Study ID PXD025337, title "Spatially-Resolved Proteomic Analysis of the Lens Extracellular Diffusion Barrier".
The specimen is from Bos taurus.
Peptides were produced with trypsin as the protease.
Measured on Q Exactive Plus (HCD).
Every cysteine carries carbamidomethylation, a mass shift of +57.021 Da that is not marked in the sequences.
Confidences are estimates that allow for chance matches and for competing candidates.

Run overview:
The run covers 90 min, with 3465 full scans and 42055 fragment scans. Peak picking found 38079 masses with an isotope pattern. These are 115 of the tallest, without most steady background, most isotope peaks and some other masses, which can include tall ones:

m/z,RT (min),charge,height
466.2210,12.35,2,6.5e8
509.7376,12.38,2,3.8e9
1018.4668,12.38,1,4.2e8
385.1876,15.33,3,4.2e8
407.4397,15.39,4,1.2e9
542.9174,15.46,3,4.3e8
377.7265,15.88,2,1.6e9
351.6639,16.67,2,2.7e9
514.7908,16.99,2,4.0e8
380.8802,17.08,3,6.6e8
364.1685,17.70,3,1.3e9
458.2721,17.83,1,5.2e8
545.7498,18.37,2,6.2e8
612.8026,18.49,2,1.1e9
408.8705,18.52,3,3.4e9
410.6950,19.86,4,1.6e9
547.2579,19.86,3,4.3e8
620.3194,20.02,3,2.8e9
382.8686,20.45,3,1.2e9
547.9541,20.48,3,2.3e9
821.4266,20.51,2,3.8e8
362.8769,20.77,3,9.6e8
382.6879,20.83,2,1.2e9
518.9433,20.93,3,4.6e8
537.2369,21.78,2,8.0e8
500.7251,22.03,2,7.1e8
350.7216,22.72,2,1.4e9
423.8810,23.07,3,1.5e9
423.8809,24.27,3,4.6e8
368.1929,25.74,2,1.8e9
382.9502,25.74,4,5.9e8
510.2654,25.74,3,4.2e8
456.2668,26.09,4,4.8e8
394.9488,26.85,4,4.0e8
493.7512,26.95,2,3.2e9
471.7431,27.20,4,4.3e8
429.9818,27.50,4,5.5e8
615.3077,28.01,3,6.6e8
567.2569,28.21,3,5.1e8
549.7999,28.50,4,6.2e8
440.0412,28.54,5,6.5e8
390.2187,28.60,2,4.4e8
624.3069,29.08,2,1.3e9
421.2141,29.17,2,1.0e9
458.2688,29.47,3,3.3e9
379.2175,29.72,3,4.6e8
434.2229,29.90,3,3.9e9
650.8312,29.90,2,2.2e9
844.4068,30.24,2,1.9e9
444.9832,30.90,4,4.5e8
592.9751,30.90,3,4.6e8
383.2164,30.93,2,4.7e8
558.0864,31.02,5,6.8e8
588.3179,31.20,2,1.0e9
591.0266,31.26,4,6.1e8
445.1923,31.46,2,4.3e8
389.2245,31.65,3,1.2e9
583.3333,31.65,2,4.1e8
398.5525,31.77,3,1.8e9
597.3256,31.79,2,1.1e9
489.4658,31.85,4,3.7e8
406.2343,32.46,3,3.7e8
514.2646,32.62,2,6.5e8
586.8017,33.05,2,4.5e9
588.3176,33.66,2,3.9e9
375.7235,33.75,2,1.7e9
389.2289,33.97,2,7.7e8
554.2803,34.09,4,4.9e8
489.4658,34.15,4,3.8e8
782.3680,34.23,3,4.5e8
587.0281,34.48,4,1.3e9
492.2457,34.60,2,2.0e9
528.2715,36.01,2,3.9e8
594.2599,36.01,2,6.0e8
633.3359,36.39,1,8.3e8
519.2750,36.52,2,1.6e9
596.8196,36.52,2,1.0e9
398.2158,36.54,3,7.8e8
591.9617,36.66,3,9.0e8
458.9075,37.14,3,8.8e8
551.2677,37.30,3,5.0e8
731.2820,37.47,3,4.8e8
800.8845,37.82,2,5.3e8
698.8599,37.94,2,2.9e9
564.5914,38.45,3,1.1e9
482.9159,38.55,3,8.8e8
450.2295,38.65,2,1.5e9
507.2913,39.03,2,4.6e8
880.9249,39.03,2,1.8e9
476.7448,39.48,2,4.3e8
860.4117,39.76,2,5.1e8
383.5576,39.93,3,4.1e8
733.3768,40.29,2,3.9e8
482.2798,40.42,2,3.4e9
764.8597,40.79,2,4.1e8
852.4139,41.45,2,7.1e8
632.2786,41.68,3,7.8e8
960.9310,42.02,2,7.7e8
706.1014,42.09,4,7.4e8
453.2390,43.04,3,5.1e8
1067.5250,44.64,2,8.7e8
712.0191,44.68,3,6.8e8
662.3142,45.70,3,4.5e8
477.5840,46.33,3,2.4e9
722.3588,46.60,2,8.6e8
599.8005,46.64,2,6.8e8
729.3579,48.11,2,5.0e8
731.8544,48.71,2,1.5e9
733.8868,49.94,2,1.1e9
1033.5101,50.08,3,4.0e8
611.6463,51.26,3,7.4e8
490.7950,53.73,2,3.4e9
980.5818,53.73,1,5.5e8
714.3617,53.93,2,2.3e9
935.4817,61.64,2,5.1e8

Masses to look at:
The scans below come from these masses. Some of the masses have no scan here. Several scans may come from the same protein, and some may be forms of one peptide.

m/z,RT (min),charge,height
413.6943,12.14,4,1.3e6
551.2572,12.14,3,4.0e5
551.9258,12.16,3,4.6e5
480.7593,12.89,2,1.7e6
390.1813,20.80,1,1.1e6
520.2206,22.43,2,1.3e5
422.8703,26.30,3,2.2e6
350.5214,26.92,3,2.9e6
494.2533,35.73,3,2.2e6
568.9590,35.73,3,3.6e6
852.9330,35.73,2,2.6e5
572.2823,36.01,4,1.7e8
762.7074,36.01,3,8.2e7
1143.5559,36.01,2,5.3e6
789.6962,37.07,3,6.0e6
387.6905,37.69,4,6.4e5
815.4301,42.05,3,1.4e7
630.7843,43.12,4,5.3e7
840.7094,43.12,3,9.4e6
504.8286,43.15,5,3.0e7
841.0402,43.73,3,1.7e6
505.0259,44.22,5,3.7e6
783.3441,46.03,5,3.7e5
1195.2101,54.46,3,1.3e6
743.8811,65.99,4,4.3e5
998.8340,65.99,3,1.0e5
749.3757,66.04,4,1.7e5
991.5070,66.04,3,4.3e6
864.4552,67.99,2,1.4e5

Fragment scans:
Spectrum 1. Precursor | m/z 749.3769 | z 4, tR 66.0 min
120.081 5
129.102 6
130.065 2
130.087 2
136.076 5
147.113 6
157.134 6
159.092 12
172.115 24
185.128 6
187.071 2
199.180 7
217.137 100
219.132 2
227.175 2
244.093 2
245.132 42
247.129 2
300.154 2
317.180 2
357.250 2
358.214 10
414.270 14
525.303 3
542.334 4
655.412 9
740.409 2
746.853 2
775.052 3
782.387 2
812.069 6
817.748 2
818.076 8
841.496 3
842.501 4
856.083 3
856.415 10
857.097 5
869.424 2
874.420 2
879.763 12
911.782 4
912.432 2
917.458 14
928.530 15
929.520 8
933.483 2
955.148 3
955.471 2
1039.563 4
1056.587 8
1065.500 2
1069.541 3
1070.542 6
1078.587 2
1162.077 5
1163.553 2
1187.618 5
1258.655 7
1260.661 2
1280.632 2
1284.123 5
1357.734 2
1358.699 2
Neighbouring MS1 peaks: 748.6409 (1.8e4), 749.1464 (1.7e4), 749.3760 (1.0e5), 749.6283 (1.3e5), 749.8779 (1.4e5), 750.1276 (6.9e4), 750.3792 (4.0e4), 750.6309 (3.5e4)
Fragment annotation:
129.102: y1-H2O
130.087: y1-NH3
147.113: y1
157.134: internal LA-CO
159.092: immonium W
185.128: internal LA
187.071: internal AD
199.180: internal LL-CO
217.137: a2
227.175: internal LL
244.093: internal DQ
245.132: b2
300.154: internal LAD
357.250: y3
358.214: b3
414.270: y4
525.303: y5-NH3
542.334: y5
655.412: y6
775.052: y20+++
817.748: y21+++
841.496: y7
856.083: y22+++
879.763: y23+++
917.458: y24+++
928.530: y8
955.148: y25+++
1039.563: y9-NH3
1056.587: y9
1069.541: y18++
1162.077: y20++
1187.618: y10
1258.655: y11
1357.734: y12
Suggested sequence: MLLADQGQSWKEEVVAMQSWLQGPLK plus a sodium ion in place of a proton (+21.982 Da), site not determined (fairly confident)
Source protein: Glutathione S-transferase P (GSTP1, P28801)

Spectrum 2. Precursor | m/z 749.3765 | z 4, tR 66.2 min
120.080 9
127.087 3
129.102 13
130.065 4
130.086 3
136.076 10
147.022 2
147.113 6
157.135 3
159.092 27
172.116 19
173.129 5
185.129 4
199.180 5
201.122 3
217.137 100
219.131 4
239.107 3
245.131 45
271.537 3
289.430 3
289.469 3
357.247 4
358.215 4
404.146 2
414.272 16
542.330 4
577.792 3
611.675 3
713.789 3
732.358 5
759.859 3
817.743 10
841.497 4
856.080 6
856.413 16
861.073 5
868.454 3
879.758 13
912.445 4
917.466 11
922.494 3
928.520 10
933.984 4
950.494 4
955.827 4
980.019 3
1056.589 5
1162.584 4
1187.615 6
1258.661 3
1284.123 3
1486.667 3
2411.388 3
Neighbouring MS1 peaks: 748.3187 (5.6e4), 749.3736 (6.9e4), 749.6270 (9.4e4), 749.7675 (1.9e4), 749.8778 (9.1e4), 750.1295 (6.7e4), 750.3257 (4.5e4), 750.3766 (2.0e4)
Fragment annotation:
129.102: y1-H2O
130.086: y1-NH3
147.113: y1
157.135: internal LA-CO
159.092: immonium W
185.129: internal LA
217.137: a2
245.131: b2
357.247: y3
358.215: b3
414.272: y4
542.330: y5
841.497: y7
856.080: y22+++
856.413: y22+++ isotope
879.758: y23+++
917.466: y24+++
928.520: y8
1056.589: y9
1187.615: y10
1258.661: y11
Suggested sequence: MLLADQGQSWKEEVVAMQSWLQGPLK + a sodium ion in place of a proton (+21.982 Da) (site open) (tentative)
Source protein: Glutathione S-transferase P (GSTP1, P28801), if the peptide is right

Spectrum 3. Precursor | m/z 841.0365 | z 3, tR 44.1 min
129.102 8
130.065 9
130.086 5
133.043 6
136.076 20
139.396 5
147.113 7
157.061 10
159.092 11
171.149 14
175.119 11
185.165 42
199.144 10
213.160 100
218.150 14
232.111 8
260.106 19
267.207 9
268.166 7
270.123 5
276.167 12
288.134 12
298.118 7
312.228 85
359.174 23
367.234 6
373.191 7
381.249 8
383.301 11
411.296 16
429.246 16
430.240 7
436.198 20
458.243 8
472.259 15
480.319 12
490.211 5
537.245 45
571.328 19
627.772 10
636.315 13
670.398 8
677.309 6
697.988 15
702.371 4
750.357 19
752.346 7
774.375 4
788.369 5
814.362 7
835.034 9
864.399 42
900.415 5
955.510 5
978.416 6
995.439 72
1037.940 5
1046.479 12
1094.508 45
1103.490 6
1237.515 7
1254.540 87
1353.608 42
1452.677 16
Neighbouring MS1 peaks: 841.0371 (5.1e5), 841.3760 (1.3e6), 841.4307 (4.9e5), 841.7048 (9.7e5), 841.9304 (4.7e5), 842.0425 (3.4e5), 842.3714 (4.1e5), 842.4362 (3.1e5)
Fragment annotation:
129.102: y1-H2O
130.086: y1-NH3
136.076: immonium Y
147.113: y1
159.092: immonium W
218.150: y2
288.134: a2
298.118: b2-H2O
429.246: y4
774.375: y13++
835.034: precursor-H2O+++
900.415: y15++
1103.490: y19++
Suggested sequence: EWGYADHN(+0.98)GPDHWHELFPNAK (fairly confident)
Source protein: Carbonic anhydrase 3 (CA3, Q3SZX4)

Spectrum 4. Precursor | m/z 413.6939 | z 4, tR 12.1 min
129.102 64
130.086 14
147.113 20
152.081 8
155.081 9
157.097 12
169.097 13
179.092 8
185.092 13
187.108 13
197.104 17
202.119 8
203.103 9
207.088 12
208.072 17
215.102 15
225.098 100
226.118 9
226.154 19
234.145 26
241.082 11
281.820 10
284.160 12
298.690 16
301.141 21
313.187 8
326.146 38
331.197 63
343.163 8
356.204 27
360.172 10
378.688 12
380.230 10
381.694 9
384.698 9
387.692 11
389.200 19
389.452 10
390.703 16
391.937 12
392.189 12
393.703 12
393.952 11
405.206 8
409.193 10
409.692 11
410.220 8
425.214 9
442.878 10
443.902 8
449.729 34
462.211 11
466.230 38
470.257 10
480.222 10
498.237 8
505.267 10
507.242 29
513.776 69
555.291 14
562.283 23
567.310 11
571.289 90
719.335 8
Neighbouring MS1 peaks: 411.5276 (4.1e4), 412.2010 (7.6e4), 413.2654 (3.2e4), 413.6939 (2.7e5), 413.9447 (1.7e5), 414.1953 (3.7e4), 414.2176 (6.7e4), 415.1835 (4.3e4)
Fragment annotation:
129.102: y1-H2O
130.086: y1-NH3
147.113: y1
157.097: y3-H2O++
197.104: a2
207.088: b2-H2O
225.098: b2
226.118: y4-NH3++
234.145: y2
313.187: y3-H2O
326.146: b3
331.197: y3
380.230: internal PGPK
381.694: y7-H2O++
389.200: precursor-H3PO4++++
389.452: precursor-H3PO4++++ isotope
390.703: y7++
391.937: y14++++
392.189: y14++++ isotope
409.193: precursor-H2O++++
425.214: y8-H3PO4++
442.878: y12+++
462.211: b5-H2O
480.222: b5
555.291: y5
Suggested sequence: SHTPGPKS(+79.97)PQSHPSK (confident)
Source protein: Adenylyl cyclase-associated protein (CAP2, A0A3Q1MG38)

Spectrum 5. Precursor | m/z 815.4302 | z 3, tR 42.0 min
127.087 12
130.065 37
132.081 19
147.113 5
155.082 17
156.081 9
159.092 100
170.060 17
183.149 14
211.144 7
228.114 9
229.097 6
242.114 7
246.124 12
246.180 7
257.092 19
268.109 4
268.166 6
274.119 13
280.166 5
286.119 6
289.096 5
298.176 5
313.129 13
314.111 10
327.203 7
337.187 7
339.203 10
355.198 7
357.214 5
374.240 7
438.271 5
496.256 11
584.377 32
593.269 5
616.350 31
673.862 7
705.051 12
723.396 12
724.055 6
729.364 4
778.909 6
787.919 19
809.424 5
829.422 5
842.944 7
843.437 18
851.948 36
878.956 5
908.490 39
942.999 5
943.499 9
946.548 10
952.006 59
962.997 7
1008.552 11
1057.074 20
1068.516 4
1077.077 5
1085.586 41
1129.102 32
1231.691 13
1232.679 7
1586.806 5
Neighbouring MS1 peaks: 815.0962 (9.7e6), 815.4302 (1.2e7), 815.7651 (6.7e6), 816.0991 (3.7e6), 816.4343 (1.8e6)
Fragment annotation: no assignments
Suggested sequence: no confident match

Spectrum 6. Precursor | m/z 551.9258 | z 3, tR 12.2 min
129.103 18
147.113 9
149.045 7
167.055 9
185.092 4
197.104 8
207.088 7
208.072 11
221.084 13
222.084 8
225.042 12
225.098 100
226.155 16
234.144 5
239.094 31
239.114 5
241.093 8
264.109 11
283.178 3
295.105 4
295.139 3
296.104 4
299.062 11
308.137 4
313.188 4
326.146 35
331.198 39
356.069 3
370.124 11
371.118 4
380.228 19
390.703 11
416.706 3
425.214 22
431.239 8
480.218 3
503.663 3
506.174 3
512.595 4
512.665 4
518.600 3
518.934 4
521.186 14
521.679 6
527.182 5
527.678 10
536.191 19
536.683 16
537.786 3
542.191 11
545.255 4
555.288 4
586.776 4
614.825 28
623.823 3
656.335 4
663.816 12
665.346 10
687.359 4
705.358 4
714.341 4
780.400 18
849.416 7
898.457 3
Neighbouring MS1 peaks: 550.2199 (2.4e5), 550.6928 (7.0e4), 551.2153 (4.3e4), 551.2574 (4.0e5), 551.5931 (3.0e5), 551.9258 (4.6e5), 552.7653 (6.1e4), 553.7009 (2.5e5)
Fragment annotation:
129.103: y1-H2O
147.113: y1
185.092: internal PS
197.104: a2
207.088: b2-H2O
225.098: b2
226.155: internal PK
234.144: y2
239.114: internal HT
283.178: internal GPK
308.137: b3-H2O
313.188: y3-H2O
326.146: b3
331.198: y3
380.228: internal PGPK
390.703: y7++
425.214: y8-H3PO4++
480.218: b5
518.600: precursor-H3PO4+++
518.934: precursor-H3PO4+++ isotope
537.786: y10-H3PO4++
545.255: precursor-H2O+++
555.288: y5
586.776: y10++
614.825: y12-H3PO4++
663.816: y12++
687.359: b7-H2O
714.341: y13++
780.400: y7
849.416: y8-H3PO4
Suggested sequence: SHTPGPKS(+79.97)PQSHPSK picked at isotope +2 (confident)
Source protein: Adenylyl cyclase-associated protein (CAP2, A0A3Q1MG38)

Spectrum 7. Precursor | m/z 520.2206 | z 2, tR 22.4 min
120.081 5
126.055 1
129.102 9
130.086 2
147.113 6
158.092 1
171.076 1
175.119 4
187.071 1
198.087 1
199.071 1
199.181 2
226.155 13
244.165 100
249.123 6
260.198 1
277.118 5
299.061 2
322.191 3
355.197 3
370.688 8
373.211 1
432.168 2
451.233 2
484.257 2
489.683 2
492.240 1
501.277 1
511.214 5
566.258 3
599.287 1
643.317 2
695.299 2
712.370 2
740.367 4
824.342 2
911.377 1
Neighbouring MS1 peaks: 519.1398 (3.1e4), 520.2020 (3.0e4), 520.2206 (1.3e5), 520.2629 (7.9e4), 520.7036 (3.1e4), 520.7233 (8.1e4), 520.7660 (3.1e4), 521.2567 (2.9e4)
Fragment annotation:
120.081: immonium F
158.092: y1-NH3
175.119: y1
198.087: b2-H2O
199.071: b2-NH3
322.191: y2
451.233: y3
511.214: precursor-H2O++
566.258: y4
695.299: y5
824.342: y6
911.377: y7
Suggested sequence: QSEEDEFR (fairly confident)
Source protein: Paralemmin 2 (PALM2, A0ABI0P5V1)

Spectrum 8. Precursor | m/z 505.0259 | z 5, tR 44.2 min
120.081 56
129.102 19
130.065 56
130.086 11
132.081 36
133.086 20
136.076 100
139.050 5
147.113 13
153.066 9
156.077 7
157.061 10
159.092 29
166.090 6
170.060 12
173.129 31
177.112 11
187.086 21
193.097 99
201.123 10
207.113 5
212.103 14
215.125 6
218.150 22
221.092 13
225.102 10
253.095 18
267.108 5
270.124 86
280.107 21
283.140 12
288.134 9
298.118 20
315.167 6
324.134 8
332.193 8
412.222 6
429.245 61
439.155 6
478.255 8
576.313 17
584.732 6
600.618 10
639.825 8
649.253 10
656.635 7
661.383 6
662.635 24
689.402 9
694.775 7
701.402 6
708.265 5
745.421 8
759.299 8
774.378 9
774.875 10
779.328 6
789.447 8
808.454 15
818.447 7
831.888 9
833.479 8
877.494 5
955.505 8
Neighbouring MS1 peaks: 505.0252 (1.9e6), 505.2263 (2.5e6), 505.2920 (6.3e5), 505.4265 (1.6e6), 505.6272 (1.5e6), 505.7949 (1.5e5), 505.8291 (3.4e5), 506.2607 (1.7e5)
Same neutral mass as scan 3, in a different charge state and at about the same time. The peaks in common include that scan's y1, y2, y4 and y13++.
Fragment annotation:
120.081: immonium F
129.102: y1-H2O
130.086: y1-NH3
136.076: immonium Y
147.113: y1
159.092: immonium W
193.097: internal GY-CO
201.123: y2-NH3
212.103: internal PN
215.125: y4++
218.150: y2
221.092: internal GY
253.095: internal DH
267.108: internal HE
283.140: internal PNA
288.134: a2
298.118: b2-H2O
315.167: y3-NH3
332.193: y3
412.222: y4-NH3
429.245: y4
439.155: internal ADHN(+0.98)
478.255: y8++
576.313: y5
600.618: y15+++
639.825: y10++
662.635: y17+++
689.402: y6
774.378: y13++
774.875: y13++ isotope
818.447: y7
831.888: y14++
955.505: y8
Suggested sequence: EWGYADHN(+0.98)GPDHWHELFPNAK (fairly confident)
Source protein: Carbonic anhydrase 3 (CA3, Q3SZX4)

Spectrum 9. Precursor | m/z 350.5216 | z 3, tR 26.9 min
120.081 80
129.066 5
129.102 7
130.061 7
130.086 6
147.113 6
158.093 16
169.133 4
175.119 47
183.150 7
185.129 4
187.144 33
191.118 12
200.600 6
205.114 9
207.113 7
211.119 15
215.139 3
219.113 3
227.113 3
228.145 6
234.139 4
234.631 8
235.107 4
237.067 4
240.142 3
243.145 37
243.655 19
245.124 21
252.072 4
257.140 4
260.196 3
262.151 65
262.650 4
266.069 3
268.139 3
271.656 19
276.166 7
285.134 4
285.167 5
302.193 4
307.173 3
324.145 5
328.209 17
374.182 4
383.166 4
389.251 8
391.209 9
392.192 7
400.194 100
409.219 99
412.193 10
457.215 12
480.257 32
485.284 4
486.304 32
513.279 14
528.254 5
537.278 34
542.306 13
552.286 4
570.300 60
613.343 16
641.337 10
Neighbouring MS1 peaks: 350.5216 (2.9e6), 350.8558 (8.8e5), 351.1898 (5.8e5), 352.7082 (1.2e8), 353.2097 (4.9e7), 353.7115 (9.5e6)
Fragment annotation:
120.081: immonium F
129.066: internal GA
158.093: y1-NH3
175.119: y1
191.118: internal AF-CO
200.600: b4++
205.114: y3++
207.113: internal FS-CO
211.119: b2-NH3
219.113: internal AF
228.145: b2
235.107: internal FS
245.124: y2-NH3
257.140: b5++
262.151: y2
268.139: b3-NH3
285.167: b3
383.166: b4-NH3
391.209: y3-H2O
392.192: y3-NH3
400.194: b4
409.219: y3
480.257: y4
485.284: a5
513.279: b5
537.278: y5
542.306: a6
552.286: b6-H2O
570.300: b6
613.343: a7
641.337: b7
Suggested sequence: ARGDLGAFSR (confident)
Source protein: Peptidyl-prolyl cis-trans isomerase NIMA-interacting 1 (PIN1, Q5BIN5)

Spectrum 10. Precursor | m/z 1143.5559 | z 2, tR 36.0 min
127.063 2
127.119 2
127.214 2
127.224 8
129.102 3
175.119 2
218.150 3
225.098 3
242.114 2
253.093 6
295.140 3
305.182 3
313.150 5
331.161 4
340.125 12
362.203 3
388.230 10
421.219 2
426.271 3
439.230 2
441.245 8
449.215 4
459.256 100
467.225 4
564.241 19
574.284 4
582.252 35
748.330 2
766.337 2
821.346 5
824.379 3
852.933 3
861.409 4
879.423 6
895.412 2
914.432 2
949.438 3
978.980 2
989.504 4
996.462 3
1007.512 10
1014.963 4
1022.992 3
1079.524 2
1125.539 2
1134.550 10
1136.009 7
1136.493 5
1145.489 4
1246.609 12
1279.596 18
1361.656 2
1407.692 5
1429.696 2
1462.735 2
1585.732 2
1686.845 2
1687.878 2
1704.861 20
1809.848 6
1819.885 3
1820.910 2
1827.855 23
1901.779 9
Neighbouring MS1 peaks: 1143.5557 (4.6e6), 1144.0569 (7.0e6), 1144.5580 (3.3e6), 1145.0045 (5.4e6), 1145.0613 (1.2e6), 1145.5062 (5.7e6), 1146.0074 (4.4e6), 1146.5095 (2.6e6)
Fragment annotation:
129.102: y1-H2O
218.150: y2
225.098: internal SH
242.114: internal PGS
253.093: internal HD
305.182: y3
313.150: internal PGSA
340.125: internal SHD
362.203: y4
426.271: internal PSLK
439.230: a4
441.245: y5-H2O
449.215: b4-H2O
459.256: y5
467.225: b4
564.241: b5-H2O
574.284: y6
582.252: b5
748.330: b7-H2O
766.337: b7
824.379: y8
852.933: y16++
861.409: b8-H2O
879.423: b8
895.412: y9
914.432: b16++
978.980: y18++
989.504: b9-H2O
996.462: y10
1007.512: b9
1134.550: precursor-H2O++
1279.596: y12
1407.692: y13
1462.735: b13
1686.845: y16-H2O
1704.861: y16
1809.848: b16-H2O
1819.885: y17
1827.855: b16
Suggested sequence: EISHDPSLKPWTASYDPGSAK (confident)
Source protein: Carbonic anhydrase 3 (CA3, Q3SZX4)

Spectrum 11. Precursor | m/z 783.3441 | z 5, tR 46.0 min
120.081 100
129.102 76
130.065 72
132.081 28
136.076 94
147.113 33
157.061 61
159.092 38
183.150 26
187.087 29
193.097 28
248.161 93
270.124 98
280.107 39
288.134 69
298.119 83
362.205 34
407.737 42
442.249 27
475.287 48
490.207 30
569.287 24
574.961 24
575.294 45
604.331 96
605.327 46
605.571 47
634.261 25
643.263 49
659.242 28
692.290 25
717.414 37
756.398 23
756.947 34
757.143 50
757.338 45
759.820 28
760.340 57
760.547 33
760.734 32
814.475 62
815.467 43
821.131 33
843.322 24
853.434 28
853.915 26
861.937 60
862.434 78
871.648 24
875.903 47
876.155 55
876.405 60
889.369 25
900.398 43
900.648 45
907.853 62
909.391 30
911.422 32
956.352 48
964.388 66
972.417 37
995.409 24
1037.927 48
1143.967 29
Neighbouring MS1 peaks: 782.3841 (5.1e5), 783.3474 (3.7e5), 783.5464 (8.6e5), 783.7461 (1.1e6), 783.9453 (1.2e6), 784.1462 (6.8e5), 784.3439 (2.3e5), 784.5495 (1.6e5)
Fragment annotation:
120.081: immonium F
129.102: y1-H2O
136.076: immonium Y
147.113: y1
159.092: immonium W
248.161: y2
288.134: a2
298.119: b2-H2O
362.205: y3
407.737: y7++
442.249: y8-H3PO4++
475.287: y4
604.331: y5
717.414: y6
757.338: y32^5
843.322: b14-NH3++
861.937: y16-H3PO4++
862.434: y16-H3PO4++ isotope
907.853: b15-NH3++
956.352: b8-NH3
964.388: b16-NH3++
1037.927: b17-NH3++
Suggested sequence: EWGYADHNGPDHWHELFPNAKGEN(+0.98)QS(+79.97)PIELNTK picked at isotope +1 (tentative); alternatively EWGYADHN(+0.98)GPDHWHELFPNAKGENQS(+79.97)PIELNTK picked at isotope +1 (doubtful); alternatively EWGYADHNGPDHWHELFPN(+0.98)AKGENQS(+79.97)PIELNTK picked at isotope +1 (doubtful); alternatively EWGYADHNGPDHWHELFPNAKGENQ(+0.98)S(+79.97)PIELNTK picked at isotope +1 (doubtful)
Source protein: Carbonic anhydrase 3 (CA3, Q3SZX4)

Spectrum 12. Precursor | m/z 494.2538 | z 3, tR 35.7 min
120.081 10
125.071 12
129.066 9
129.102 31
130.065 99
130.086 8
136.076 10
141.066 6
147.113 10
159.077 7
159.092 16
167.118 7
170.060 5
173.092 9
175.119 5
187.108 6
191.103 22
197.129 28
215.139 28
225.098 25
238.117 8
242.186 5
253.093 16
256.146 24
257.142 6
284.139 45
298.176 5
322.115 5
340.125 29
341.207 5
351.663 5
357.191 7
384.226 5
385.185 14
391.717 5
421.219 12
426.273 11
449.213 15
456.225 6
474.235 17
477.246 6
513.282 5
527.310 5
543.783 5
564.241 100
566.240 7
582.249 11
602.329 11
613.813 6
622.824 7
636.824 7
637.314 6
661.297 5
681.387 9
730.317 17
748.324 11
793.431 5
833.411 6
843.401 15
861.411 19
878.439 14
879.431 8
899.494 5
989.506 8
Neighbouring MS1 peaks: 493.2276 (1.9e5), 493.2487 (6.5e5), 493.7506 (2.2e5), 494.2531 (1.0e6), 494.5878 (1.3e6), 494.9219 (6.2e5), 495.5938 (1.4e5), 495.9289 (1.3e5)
Compared with scan 10, this peptide measures about 805.36 Da lighter. The peaks in common include scan 10's b5 and b8. Moved by the same mass: scan 10's y10 to 191.103 (y2 here), y12 to 474.235 (y4 here), y13 to 602.329 (y5 here), y16 to 899.494 (y8 here).
Fragment annotation:
159.092: immonium W
173.092: y2-H2O
191.103: y2
215.139: a2
298.176: internal PSL
322.115: internal SHD-H2O
340.125: internal SHD
385.185: internal PWT
426.273: internal PSLK
449.213: b4-H2O
456.225: y4-H2O
474.235: y4
513.282: internal KPWT
543.783: b10-H2O++
564.241: b5-H2O
582.249: b5
602.329: y5
636.824: b11-H2O++
637.314: b11-NH3++
661.297: b6-H2O
748.324: b7-H2O
861.411: b8-H2O
879.431: b8
899.494: y8
989.506: b9-H2O
Suggested sequence: EISHDPSLKPWTA (fairly confident)
Source protein: Carbonic anhydrase 3 (CA3, Q3SZX4)

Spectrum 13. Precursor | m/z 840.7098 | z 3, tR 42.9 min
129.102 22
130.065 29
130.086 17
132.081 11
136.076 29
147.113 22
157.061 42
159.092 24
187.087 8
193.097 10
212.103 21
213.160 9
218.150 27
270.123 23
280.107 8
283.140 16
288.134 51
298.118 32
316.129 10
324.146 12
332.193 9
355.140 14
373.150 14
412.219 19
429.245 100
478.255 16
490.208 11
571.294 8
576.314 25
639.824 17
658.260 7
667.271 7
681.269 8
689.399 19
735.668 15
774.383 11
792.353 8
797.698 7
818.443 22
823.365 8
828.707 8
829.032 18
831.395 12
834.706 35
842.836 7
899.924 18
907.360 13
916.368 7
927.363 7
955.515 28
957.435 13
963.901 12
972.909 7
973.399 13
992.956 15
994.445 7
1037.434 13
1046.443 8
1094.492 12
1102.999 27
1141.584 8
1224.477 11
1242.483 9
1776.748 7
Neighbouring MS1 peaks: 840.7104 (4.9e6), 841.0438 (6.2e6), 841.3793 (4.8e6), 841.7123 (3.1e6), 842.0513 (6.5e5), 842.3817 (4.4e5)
Relative to scan 3, this peptide measures about 0.98 Da lighter. Shared peaks include scan 3's y1, y2 and y4. Moved by the same mass, divided by the ion's charge: that scan's y15++ to 899.924, y19++ to 1102.999.
Fragment annotation:
129.102: y1-H2O
130.086: y1-NH3
136.076: immonium Y
147.113: y1
159.092: immonium W
212.103: internal PN
218.150: y2
283.140: internal PNA
288.134: a2
298.118: b2-H2O
316.129: b2
324.146: internal HW
332.193: y3
355.140: b3-H2O
373.150: b3
412.219: y4-NH3
429.245: y4
478.255: y8++
571.294: y9++
576.314: y5
639.824: y10++
681.269: b12-H2O++
689.399: y6
735.668: y19+++
797.698: y20+++
818.443: y7
831.395: y14++
834.706: precursor-H2O+++
842.836: b14-H2O++
899.924: y15++
907.360: b15-H2O++
916.368: b15++
957.435: y16++
963.901: b16-H2O++
972.909: b16++
992.956: y17++
1037.434: b17-H2O++
1046.443: b17++
1094.492: y19-NH3++
1102.999: y19++
1141.584: y9
1224.477: b11-H2O
1242.483: b11
Suggested sequence: EWGYADHNGPDHWHELFPNAK (confident)
Source protein: Carbonic anhydrase 3 (CA3, Q3SZX4)

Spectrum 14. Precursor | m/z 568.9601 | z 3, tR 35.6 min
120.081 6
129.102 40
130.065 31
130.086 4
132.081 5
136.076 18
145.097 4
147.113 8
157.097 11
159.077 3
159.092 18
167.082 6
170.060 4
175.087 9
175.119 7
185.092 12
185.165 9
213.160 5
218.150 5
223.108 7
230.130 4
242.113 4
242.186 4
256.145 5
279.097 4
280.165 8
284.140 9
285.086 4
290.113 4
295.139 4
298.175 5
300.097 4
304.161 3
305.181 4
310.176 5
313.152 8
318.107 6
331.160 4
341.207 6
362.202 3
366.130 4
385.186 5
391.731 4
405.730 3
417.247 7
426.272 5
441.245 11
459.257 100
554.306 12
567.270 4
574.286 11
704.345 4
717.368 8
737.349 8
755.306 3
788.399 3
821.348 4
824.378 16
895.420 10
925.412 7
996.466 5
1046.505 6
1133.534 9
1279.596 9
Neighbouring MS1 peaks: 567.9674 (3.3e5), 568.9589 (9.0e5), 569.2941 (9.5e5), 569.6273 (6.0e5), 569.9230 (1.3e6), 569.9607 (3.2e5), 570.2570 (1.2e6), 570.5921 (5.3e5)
Relative to scan 10, this peptide measures about 581.24 Da lighter. The peaks in common include that scan's y3, y4, y5, y6, y8, y9, y10 and y12. Moved by the same mass: scan 10's b7 to 185.092 (b2 here), b9 to 426.272 (b4 here).
Fragment annotation:
129.102: y1-H2O
130.086: y1-NH3
136.076: immonium Y
147.113: y1
157.097: a2
159.077: internal AS
159.092: immonium W
167.082: b2-H2O
185.092: b2
218.150: y2
230.130: y5++
242.113: internal PGS
242.186: internal LK
256.145: internal PW-CO
279.097: internal YD
280.165: b3-H2O
284.140: internal PW
298.175: b3
305.181: y3
313.152: internal PGSA
362.202: y4
366.130: internal SYD
385.186: internal PWT
405.730: b7++
426.272: b4
441.245: b8++
459.257: y5
574.286: y6
704.345: y13++
737.349: y7
824.378: y8
895.420: y9
996.466: y10
1279.596: y12
Suggested sequence: PSLKPWTASYDPGSAK (confident)
Source protein: Carbonic anhydrase 3 (CA3, Q3SZX4)

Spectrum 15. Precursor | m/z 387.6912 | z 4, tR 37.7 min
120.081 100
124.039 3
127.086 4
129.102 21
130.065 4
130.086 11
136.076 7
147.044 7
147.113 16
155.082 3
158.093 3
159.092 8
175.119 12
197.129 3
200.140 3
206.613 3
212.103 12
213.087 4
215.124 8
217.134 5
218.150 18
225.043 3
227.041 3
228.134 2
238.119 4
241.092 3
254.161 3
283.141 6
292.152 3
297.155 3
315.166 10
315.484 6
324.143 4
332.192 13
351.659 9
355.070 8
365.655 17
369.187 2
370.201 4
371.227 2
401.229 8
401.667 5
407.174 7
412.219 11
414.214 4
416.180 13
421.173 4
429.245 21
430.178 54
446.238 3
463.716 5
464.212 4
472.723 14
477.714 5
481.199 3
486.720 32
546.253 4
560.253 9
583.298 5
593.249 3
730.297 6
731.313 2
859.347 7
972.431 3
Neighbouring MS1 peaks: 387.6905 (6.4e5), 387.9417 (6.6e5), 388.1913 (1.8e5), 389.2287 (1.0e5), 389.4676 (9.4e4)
Relative to scan 13, this peptide measures about 972.37 Da lighter. Recurring here: scan 13's y1, y2, y3 and y4. Moved by the same mass, divided by the ion's charge: scan 13's b15++ to 430.178 (b7++ here), b16++ to 486.720 (b8++ here), b17++ to 560.253 (b9++ here).
Fragment annotation:
120.081: immonium F
127.086: a2
129.102: y1-H2O
130.086: y1-NH3
147.113: y1
155.082: b2
159.092: immonium W
200.140: y2-H2O
206.613: y4-NH3++
212.103: internal PN
213.087: internal PD
215.124: y4++
218.150: y2
283.141: internal PNA
315.166: y3-NH3
324.143: internal HW
332.192: y3
365.655: b6++
412.219: y4-NH3
421.173: b7-H2O++
429.245: y4
430.178: b7++
477.714: b8-H2O++
486.720: b8++
560.253: b9++
593.249: b5
859.347: b7
972.431: b8
Suggested sequence: GPDHWHELFPNAK (confident)
Source protein: Carbonic anhydrase 3 (CA3, Q3SZX4)

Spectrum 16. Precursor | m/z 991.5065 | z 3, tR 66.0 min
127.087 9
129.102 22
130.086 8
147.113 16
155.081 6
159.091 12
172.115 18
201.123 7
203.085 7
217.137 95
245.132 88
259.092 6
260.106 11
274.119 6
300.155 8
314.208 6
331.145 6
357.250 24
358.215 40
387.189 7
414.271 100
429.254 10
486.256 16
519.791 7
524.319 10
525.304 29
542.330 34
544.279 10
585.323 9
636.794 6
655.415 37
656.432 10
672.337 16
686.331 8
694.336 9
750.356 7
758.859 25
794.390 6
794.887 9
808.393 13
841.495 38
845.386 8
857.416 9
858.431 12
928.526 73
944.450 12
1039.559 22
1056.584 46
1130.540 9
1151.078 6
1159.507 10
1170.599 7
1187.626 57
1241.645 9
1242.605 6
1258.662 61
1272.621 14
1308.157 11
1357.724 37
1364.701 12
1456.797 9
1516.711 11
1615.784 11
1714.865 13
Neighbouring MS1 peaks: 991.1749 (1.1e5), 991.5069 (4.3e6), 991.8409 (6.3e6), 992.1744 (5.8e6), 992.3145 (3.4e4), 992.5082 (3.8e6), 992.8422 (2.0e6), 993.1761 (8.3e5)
Against scan 1, this peptide measures about 21.98 Da lighter. Shared peaks include scan 1's y5, y6, y7, y8, y9, y10, y11 and y12. Moved by the same mass, divided by the ion's charge: that scan's y20++ to 1151.078.
Fragment annotation:
127.087: internal GP-CO
129.102: y1-H2O
130.086: y1-NH3
147.113: y1
155.081: internal GP
159.091: immonium W
203.085: internal AM
217.137: a2
245.132: b2
259.092: internal EE
260.106: internal MQ
274.119: internal SW
300.155: internal LAD
331.145: internal AMQ
357.250: y3
358.215: b3
387.189: internal KEE
414.271: y4
429.254: b4
486.256: internal KEEV
519.791: y9-H2O++
525.304: y5-NH3
542.330: y5
544.279: b5
655.415: y6
672.337: b6
694.336: b12++
758.859: b13++
808.393: b14++
841.495: y7
857.416: b8
928.526: y8
944.450: b9
1039.559: y9-NH3
1056.584: y9
1130.540: b10
1151.078: y20++
1170.599: y10-NH3
1187.626: y10
1241.645: y11-NH3
1258.662: y11
1272.621: y22++
1308.157: y23++
1357.724: y12
1364.701: y24++
1456.797: y13
1516.711: b13
1615.784: b14
1714.865: b15
Suggested sequence: MLLADQGQSWKEEVVAMQSWLQGPLK (confident)
Source protein: Glutathione S-transferase P (GSTP1, P28801)

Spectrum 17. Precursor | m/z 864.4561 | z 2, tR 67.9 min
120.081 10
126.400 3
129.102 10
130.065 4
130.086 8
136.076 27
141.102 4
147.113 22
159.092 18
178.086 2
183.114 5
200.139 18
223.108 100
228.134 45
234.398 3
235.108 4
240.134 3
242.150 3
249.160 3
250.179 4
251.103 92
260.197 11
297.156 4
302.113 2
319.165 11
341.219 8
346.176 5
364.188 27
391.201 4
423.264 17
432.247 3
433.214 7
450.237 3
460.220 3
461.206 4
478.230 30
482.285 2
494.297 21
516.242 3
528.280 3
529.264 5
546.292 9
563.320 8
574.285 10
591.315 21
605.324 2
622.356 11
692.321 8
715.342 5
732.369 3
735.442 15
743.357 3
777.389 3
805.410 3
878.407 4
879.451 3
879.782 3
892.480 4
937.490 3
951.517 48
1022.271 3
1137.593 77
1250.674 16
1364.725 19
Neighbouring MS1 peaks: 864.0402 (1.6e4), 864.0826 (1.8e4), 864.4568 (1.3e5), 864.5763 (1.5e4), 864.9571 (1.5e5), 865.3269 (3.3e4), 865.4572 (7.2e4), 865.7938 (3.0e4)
Fragment annotation:
129.102: y1-H2O
130.086: y1-NH3
136.076: immonium Y
147.113: y1
159.092: immonium W
200.139: internal LN-CO
223.108: a2
228.134: internal LN
235.108: internal AY
242.150: internal LQ
251.103: b2
260.197: y2
341.219: internal LNI
346.176: b3-H2O
364.188: b3
423.264: y3
450.237: a4
460.220: b4-H2O
461.206: b4-NH3
478.230: b4
494.297: y4
516.242: internal IWSE
563.320: a5
574.285: b5-NH3
591.315: b5
605.324: y5-NH3
622.356: y5
735.442: y6
777.389: b6
951.517: y8
1137.593: y9
1250.674: y10
1364.725: y11
Suggested sequence: SYLNIWSELQAYIK (confident)
Source protein: Adenylyl cyclase-associated protein (CAP2, A0A3Q1MG38)

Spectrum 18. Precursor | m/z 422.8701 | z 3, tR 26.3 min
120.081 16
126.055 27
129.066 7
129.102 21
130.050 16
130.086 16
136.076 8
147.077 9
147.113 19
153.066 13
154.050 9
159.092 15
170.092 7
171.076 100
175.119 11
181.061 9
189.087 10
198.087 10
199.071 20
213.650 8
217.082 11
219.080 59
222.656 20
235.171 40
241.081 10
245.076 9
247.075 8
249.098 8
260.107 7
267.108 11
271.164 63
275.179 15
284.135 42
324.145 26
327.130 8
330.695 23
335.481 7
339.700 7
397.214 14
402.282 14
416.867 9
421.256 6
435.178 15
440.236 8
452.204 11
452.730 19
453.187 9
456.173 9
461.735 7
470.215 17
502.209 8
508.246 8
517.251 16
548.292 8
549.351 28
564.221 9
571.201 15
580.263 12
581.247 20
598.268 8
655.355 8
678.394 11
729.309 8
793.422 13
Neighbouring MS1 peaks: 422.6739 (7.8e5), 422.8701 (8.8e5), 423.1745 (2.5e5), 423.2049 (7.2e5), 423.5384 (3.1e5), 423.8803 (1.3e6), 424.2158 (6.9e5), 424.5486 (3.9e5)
Against scan 7, this peptide measures about 227.16 Da heavier. Moved by the same mass: that scan's y1 to 402.282 (y3 here), y2 to 549.351 (y4 here), y3 to 678.394 (y5 here), y4 to 793.422 (y6 here).
Fragment annotation:
120.081: immonium F
129.102: y1-H2O
130.086: y1-NH3
147.113: y1
198.087: b2-H2O
199.071: b2-NH3
275.179: y4++
327.130: b3-H2O
330.695: y5-H2O++
339.700: y5++
397.214: y6++
402.282: y3
416.867: precursor-H2O+++
452.730: y7-H2O++
456.173: b4-H2O
461.735: y7++
502.209: b8-H2O++
517.251: y8-H2O++
549.351: y4
571.201: b5-H2O
678.394: y5
793.422: y6
Suggested sequence: QSEEDEFRVK (confident)
Source protein: Paralemmin 2 (PALM2, A0ABI0P5V1)

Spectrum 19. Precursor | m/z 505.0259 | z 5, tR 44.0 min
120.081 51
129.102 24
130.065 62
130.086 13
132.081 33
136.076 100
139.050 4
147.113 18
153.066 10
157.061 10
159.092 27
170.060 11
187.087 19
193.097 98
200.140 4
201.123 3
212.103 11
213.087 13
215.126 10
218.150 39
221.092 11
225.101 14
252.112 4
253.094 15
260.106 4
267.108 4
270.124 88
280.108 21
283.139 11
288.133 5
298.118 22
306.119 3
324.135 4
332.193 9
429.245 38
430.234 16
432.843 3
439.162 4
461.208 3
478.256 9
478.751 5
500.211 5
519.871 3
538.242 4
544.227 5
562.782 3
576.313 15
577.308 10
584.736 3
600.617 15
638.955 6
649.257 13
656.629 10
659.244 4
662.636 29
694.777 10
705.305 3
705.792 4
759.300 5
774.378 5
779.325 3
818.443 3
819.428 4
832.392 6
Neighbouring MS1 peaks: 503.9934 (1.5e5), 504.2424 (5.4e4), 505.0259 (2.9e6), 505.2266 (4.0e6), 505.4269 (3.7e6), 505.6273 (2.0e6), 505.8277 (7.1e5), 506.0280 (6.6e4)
Same precursor as scan 8 and at about the same time. Recurring here: scan 8's y4, y4++, y5, y7, y8++, y13++, y15+++ and y17+++.
Fragment annotation:
120.081: immonium F
129.102: y1-H2O
130.086: y1-NH3
136.076: immonium Y
147.113: y1
159.092: immonium W
193.097: internal GY-CO
200.140: y2-H2O
201.123: y2-NH3
212.103: internal PN
213.087: internal PD
215.126: y4++
218.150: y2
221.092: internal GY
253.094: internal DH
267.108: internal HE
283.139: internal PNA
288.133: a2
298.118: b2-H2O
332.193: y3
429.245: y4
461.208: internal HWH
478.256: y8++
562.782: y9-NH3++
576.313: y5
600.617: y15+++
638.955: y16+++
662.636: y17+++
774.378: y13++
818.443: y7
Suggested sequence: EWGYADHN(+0.98)GPDHWHELFPNAK (fairly confident)
Source protein: Carbonic anhydrase 3 (CA3, Q3SZX4)

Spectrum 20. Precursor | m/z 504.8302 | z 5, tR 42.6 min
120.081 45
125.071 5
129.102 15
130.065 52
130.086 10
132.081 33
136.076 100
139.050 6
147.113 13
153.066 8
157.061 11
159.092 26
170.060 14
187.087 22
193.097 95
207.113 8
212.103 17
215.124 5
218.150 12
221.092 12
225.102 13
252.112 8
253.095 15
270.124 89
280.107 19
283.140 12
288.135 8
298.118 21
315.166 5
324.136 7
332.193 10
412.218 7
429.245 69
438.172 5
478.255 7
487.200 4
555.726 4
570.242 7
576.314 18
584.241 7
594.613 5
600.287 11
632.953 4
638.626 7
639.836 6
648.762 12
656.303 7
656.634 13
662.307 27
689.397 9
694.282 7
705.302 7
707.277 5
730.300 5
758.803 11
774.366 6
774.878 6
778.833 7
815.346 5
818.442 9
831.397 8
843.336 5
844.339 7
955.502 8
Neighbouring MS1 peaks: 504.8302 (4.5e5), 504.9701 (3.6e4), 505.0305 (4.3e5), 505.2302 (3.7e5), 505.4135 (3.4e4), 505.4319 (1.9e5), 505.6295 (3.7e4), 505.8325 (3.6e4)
The same neutral mass as scan 13, at another charge and at about the same time. Shared peaks include that scan's y2, y3, y4, y5, y6, y7, y8++ and y14++.
Fragment annotation:
120.081: immonium F
129.102: y1-H2O
130.086: y1-NH3
136.076: immonium Y
147.113: y1
159.092: immonium W
193.097: internal GY-CO
212.103: internal PN
215.124: y4++
218.150: y2
221.092: internal GY
252.112: internal HN
253.095: internal DH
283.140: internal PNA
288.135: a2
298.118: b2-H2O
315.166: y3-NH3
332.193: y3
412.218: y4-NH3
429.245: y4
438.172: internal ADHN
478.255: y8++
487.200: b8++
576.314: y5
600.287: y15+++
638.626: y16+++
662.307: y17+++
689.397: y6
774.366: y13++
818.442: y7
831.397: y14++
843.336: b14-NH3++
955.502: y8
Suggested sequence: EWGYADHNGPDHWHELFPNAK (confident)
Source protein: Carbonic anhydrase 3 (CA3, Q3SZX4)

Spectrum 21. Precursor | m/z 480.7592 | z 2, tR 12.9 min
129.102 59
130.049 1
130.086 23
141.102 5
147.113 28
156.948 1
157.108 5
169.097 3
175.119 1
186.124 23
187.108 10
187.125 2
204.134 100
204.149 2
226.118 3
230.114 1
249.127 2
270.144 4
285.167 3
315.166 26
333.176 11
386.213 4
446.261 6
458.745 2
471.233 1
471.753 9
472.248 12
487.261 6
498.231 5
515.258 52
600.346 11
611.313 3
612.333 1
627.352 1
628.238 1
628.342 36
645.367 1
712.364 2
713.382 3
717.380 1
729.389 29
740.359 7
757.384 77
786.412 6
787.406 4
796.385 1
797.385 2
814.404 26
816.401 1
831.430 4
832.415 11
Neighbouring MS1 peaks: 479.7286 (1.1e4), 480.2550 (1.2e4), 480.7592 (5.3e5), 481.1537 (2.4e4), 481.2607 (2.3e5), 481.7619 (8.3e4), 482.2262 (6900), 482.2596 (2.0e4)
Fragment annotation:
129.102: y1-H2O
130.086: y1-NH3
147.113: y1
186.124: y2-H2O
187.108: y2-NH3
187.125: y2-H2O isotope
204.134: y2
230.114: internal QT
249.127: b4-H2O++
285.167: b2
315.166: y3-H2O
333.176: y3
386.213: b3
446.261: y4
471.753: precursor-H2O++
472.248: precursor-NH3++
487.261: a4
498.231: b4-NH3
515.258: b4
600.346: a5
611.313: b5-NH3
628.342: b5
729.389: a6
740.359: b6-NH3
757.384: b6
786.412: a7
797.385: b7-NH3
814.404: b7
Suggested sequence: RQTEIEGK (confident)
Source protein: Paralemmin 2 (PALM2, A0ABI0P5V1)

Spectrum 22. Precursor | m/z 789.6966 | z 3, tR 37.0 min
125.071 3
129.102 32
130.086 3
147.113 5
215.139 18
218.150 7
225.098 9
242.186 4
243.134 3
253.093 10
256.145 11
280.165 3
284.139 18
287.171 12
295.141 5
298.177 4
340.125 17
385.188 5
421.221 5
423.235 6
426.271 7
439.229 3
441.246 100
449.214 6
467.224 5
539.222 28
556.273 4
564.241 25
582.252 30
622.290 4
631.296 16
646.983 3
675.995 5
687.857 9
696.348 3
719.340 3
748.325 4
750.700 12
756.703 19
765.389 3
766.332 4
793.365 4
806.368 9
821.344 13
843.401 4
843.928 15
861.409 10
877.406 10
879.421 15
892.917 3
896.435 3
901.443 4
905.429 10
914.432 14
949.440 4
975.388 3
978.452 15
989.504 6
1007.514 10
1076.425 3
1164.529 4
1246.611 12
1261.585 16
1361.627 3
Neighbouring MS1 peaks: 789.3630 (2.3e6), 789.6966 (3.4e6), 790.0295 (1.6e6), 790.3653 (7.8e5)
Fragment annotation:
129.102: y1-H2O
130.086: y1-NH3
147.113: y1
215.139: a2
218.150: y2
225.098: internal SH
242.186: internal LK
243.134: b2
253.093: internal HD
256.145: internal PW-CO
280.165: internal PSL-H2O
284.139: internal PW
287.171: y3-H3PO4
298.177: internal PSL
340.125: internal SHD
385.188: internal PWT
426.271: internal PSLK
439.229: a4
441.246: y5-H3PO4
449.214: b4-H2O
467.224: b4
539.222: y5
556.273: y6-H3PO4
564.241: b5-H2O
582.252: b5
631.296: y12-H3PO4++
696.348: b12++
719.340: y7-H3PO4
748.325: b7-H2O
756.703: precursor-H3PO4+++
766.332: b7
806.368: y8-H3PO4
843.928: y16-H3PO4++
861.409: b8-H2O
877.406: y9-H3PO4
879.421: b8
892.917: y16++
901.443: y17-H3PO4++
905.429: b16-H2O++
914.432: b16++
975.388: y9
978.452: y10-H3PO4
989.504: b9-H2O
1007.514: b9
1076.425: y10
1164.529: y11-H3PO4
1261.585: y12-H3PO4
Suggested sequence: EISHDPSLKPWTASYDPGS(+79.97)AK picked at isotope +1 (confident)
Source protein: Carbonic anhydrase 3 (CA3, Q3SZX4)

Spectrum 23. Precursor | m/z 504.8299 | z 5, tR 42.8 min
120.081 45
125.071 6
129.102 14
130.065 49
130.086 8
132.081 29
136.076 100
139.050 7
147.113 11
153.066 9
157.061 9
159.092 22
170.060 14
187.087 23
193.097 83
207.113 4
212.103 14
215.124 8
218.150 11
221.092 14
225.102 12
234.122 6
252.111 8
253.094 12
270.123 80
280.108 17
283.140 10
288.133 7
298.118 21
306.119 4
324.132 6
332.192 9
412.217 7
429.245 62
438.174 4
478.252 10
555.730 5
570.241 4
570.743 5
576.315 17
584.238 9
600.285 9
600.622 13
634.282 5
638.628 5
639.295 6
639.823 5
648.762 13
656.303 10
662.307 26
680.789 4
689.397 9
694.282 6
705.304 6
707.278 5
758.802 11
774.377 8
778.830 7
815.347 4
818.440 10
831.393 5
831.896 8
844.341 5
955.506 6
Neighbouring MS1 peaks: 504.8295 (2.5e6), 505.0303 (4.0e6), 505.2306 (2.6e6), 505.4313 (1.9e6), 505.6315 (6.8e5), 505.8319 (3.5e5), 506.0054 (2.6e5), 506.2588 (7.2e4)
The same precursor as scan 20 and at about the same time. The peaks in common include that scan's y7, y8, y8++, y13++, y14++, y15+++, y16+++ and y17+++.
Fragment annotation:
120.081: immonium F
129.102: y1-H2O
130.086: y1-NH3
136.076: immonium Y
147.113: y1
159.092: immonium W
193.097: internal GY-CO
212.103: internal PN
215.124: y4++
218.150: y2
221.092: internal GY
252.111: internal HN
253.094: internal DH
283.140: internal PNA
288.133: a2
298.118: b2-H2O
324.132: internal ADH
332.192: y3
412.217: y4-NH3
429.245: y4
438.174: internal ADHN
478.252: y8++
576.315: y5
600.285: y15+++
600.622: y15+++ isotope
638.628: y16+++
639.823: y10++
662.307: y17+++
689.397: y6
774.377: y13++
818.440: y7
831.393: y14++
831.896: y14++ isotope
955.506: y8
Suggested sequence: EWGYADHNGPDHWHELFPNAK (confident)
Source protein: Carbonic anhydrase 3 (CA3, Q3SZX4)

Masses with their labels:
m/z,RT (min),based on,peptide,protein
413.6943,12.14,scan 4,SHTPGPKS(+79.97)PQSHPSK,CAP2
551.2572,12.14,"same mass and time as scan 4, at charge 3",SHTPGPKS(+79.97)PQSHPSK,CAP2
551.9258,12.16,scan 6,SHTPGPKS(+79.97)PQSHPSK picked at isotope +2,CAP2
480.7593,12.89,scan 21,RQTEIEGK,PALM2
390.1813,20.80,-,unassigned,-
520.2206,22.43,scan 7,QSEEDEFR,PALM2
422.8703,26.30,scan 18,QSEEDEFRVK,PALM2
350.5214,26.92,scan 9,ARGDLGAFSR,PIN1
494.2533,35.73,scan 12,EISHDPSLKPWTA,CA3
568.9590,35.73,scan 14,PSLKPWTASYDPGSAK,CA3
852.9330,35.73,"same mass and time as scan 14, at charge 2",PSLKPWTASYDPGSAK,CA3
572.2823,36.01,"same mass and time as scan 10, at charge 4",EISHDPSLKPWTASYDPGSAK,CA3
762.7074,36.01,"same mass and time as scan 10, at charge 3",EISHDPSLKPWTASYDPGSAK,CA3
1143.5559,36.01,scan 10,EISHDPSLKPWTASYDPGSAK,CA3
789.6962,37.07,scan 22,EISHDPSLKPWTASYDPGS(+79.97)AK picked at isotope +1,CA3
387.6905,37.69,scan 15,GPDHWHELFPNAK,CA3
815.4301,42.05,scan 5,unassigned,-
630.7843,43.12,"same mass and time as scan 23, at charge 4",EWGYADHNGPDHWHELFPNAK,CA3
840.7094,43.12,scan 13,EWGYADHNGPDHWHELFPNAK,CA3
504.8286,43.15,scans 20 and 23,EWGYADHNGPDHWHELFPNAK,CA3
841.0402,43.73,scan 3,EWGYADHN(+0.98)GPDHWHELFPNAK,CA3
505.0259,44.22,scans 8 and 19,EWGYADHN(+0.98)GPDHWHELFPNAK,CA3
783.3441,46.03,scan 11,EWGYADHNGPDHWHELFPNAKGEN(+0.98)QS(+79.97)PIELNTK picked at isotope +1 (uncertain),CA3
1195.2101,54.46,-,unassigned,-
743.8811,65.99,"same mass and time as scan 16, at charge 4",MLLADQGQSWKEEVVAMQSWLQGPLK,GSTP1
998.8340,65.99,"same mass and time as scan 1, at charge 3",MLLADQGQSWKEEVVAMQSWLQGPLK + a sodium ion in place of a proton (+21.982 Da) (site open),GSTP1
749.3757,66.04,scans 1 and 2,MLLADQGQSWKEEVVAMQSWLQGPLK with a sodium ion in place of a proton (+21.982 Da) (unlocalised),GSTP1
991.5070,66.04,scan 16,MLLADQGQSWKEEVVAMQSWLQGPLK,GSTP1
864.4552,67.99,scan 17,SYLNIWSELQAYIK,CAP2

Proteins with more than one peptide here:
- Scans 3, 8, 10, 11, 12, 13, 14, 15, 19, 20, 22 and 23: 6 peptides of Carbonic anhydrase 3 (CA3, Q3SZX4). These scans cover residues 4-57 of its 260 residues.
- Scans 4, 6 and 17: 2 peptides of Adenylyl cyclase-associated protein (CAP2, A0A3Q1MG38). These scans cover residues 194-207 and 312-326 of its 493 residues.
- Scans 7, 18 and 21: 3 peptides of Paralemmin 2 (PALM2, A0ABI0P5V1). These scans cover residues 16-23 and 65-74 of its 407 residues.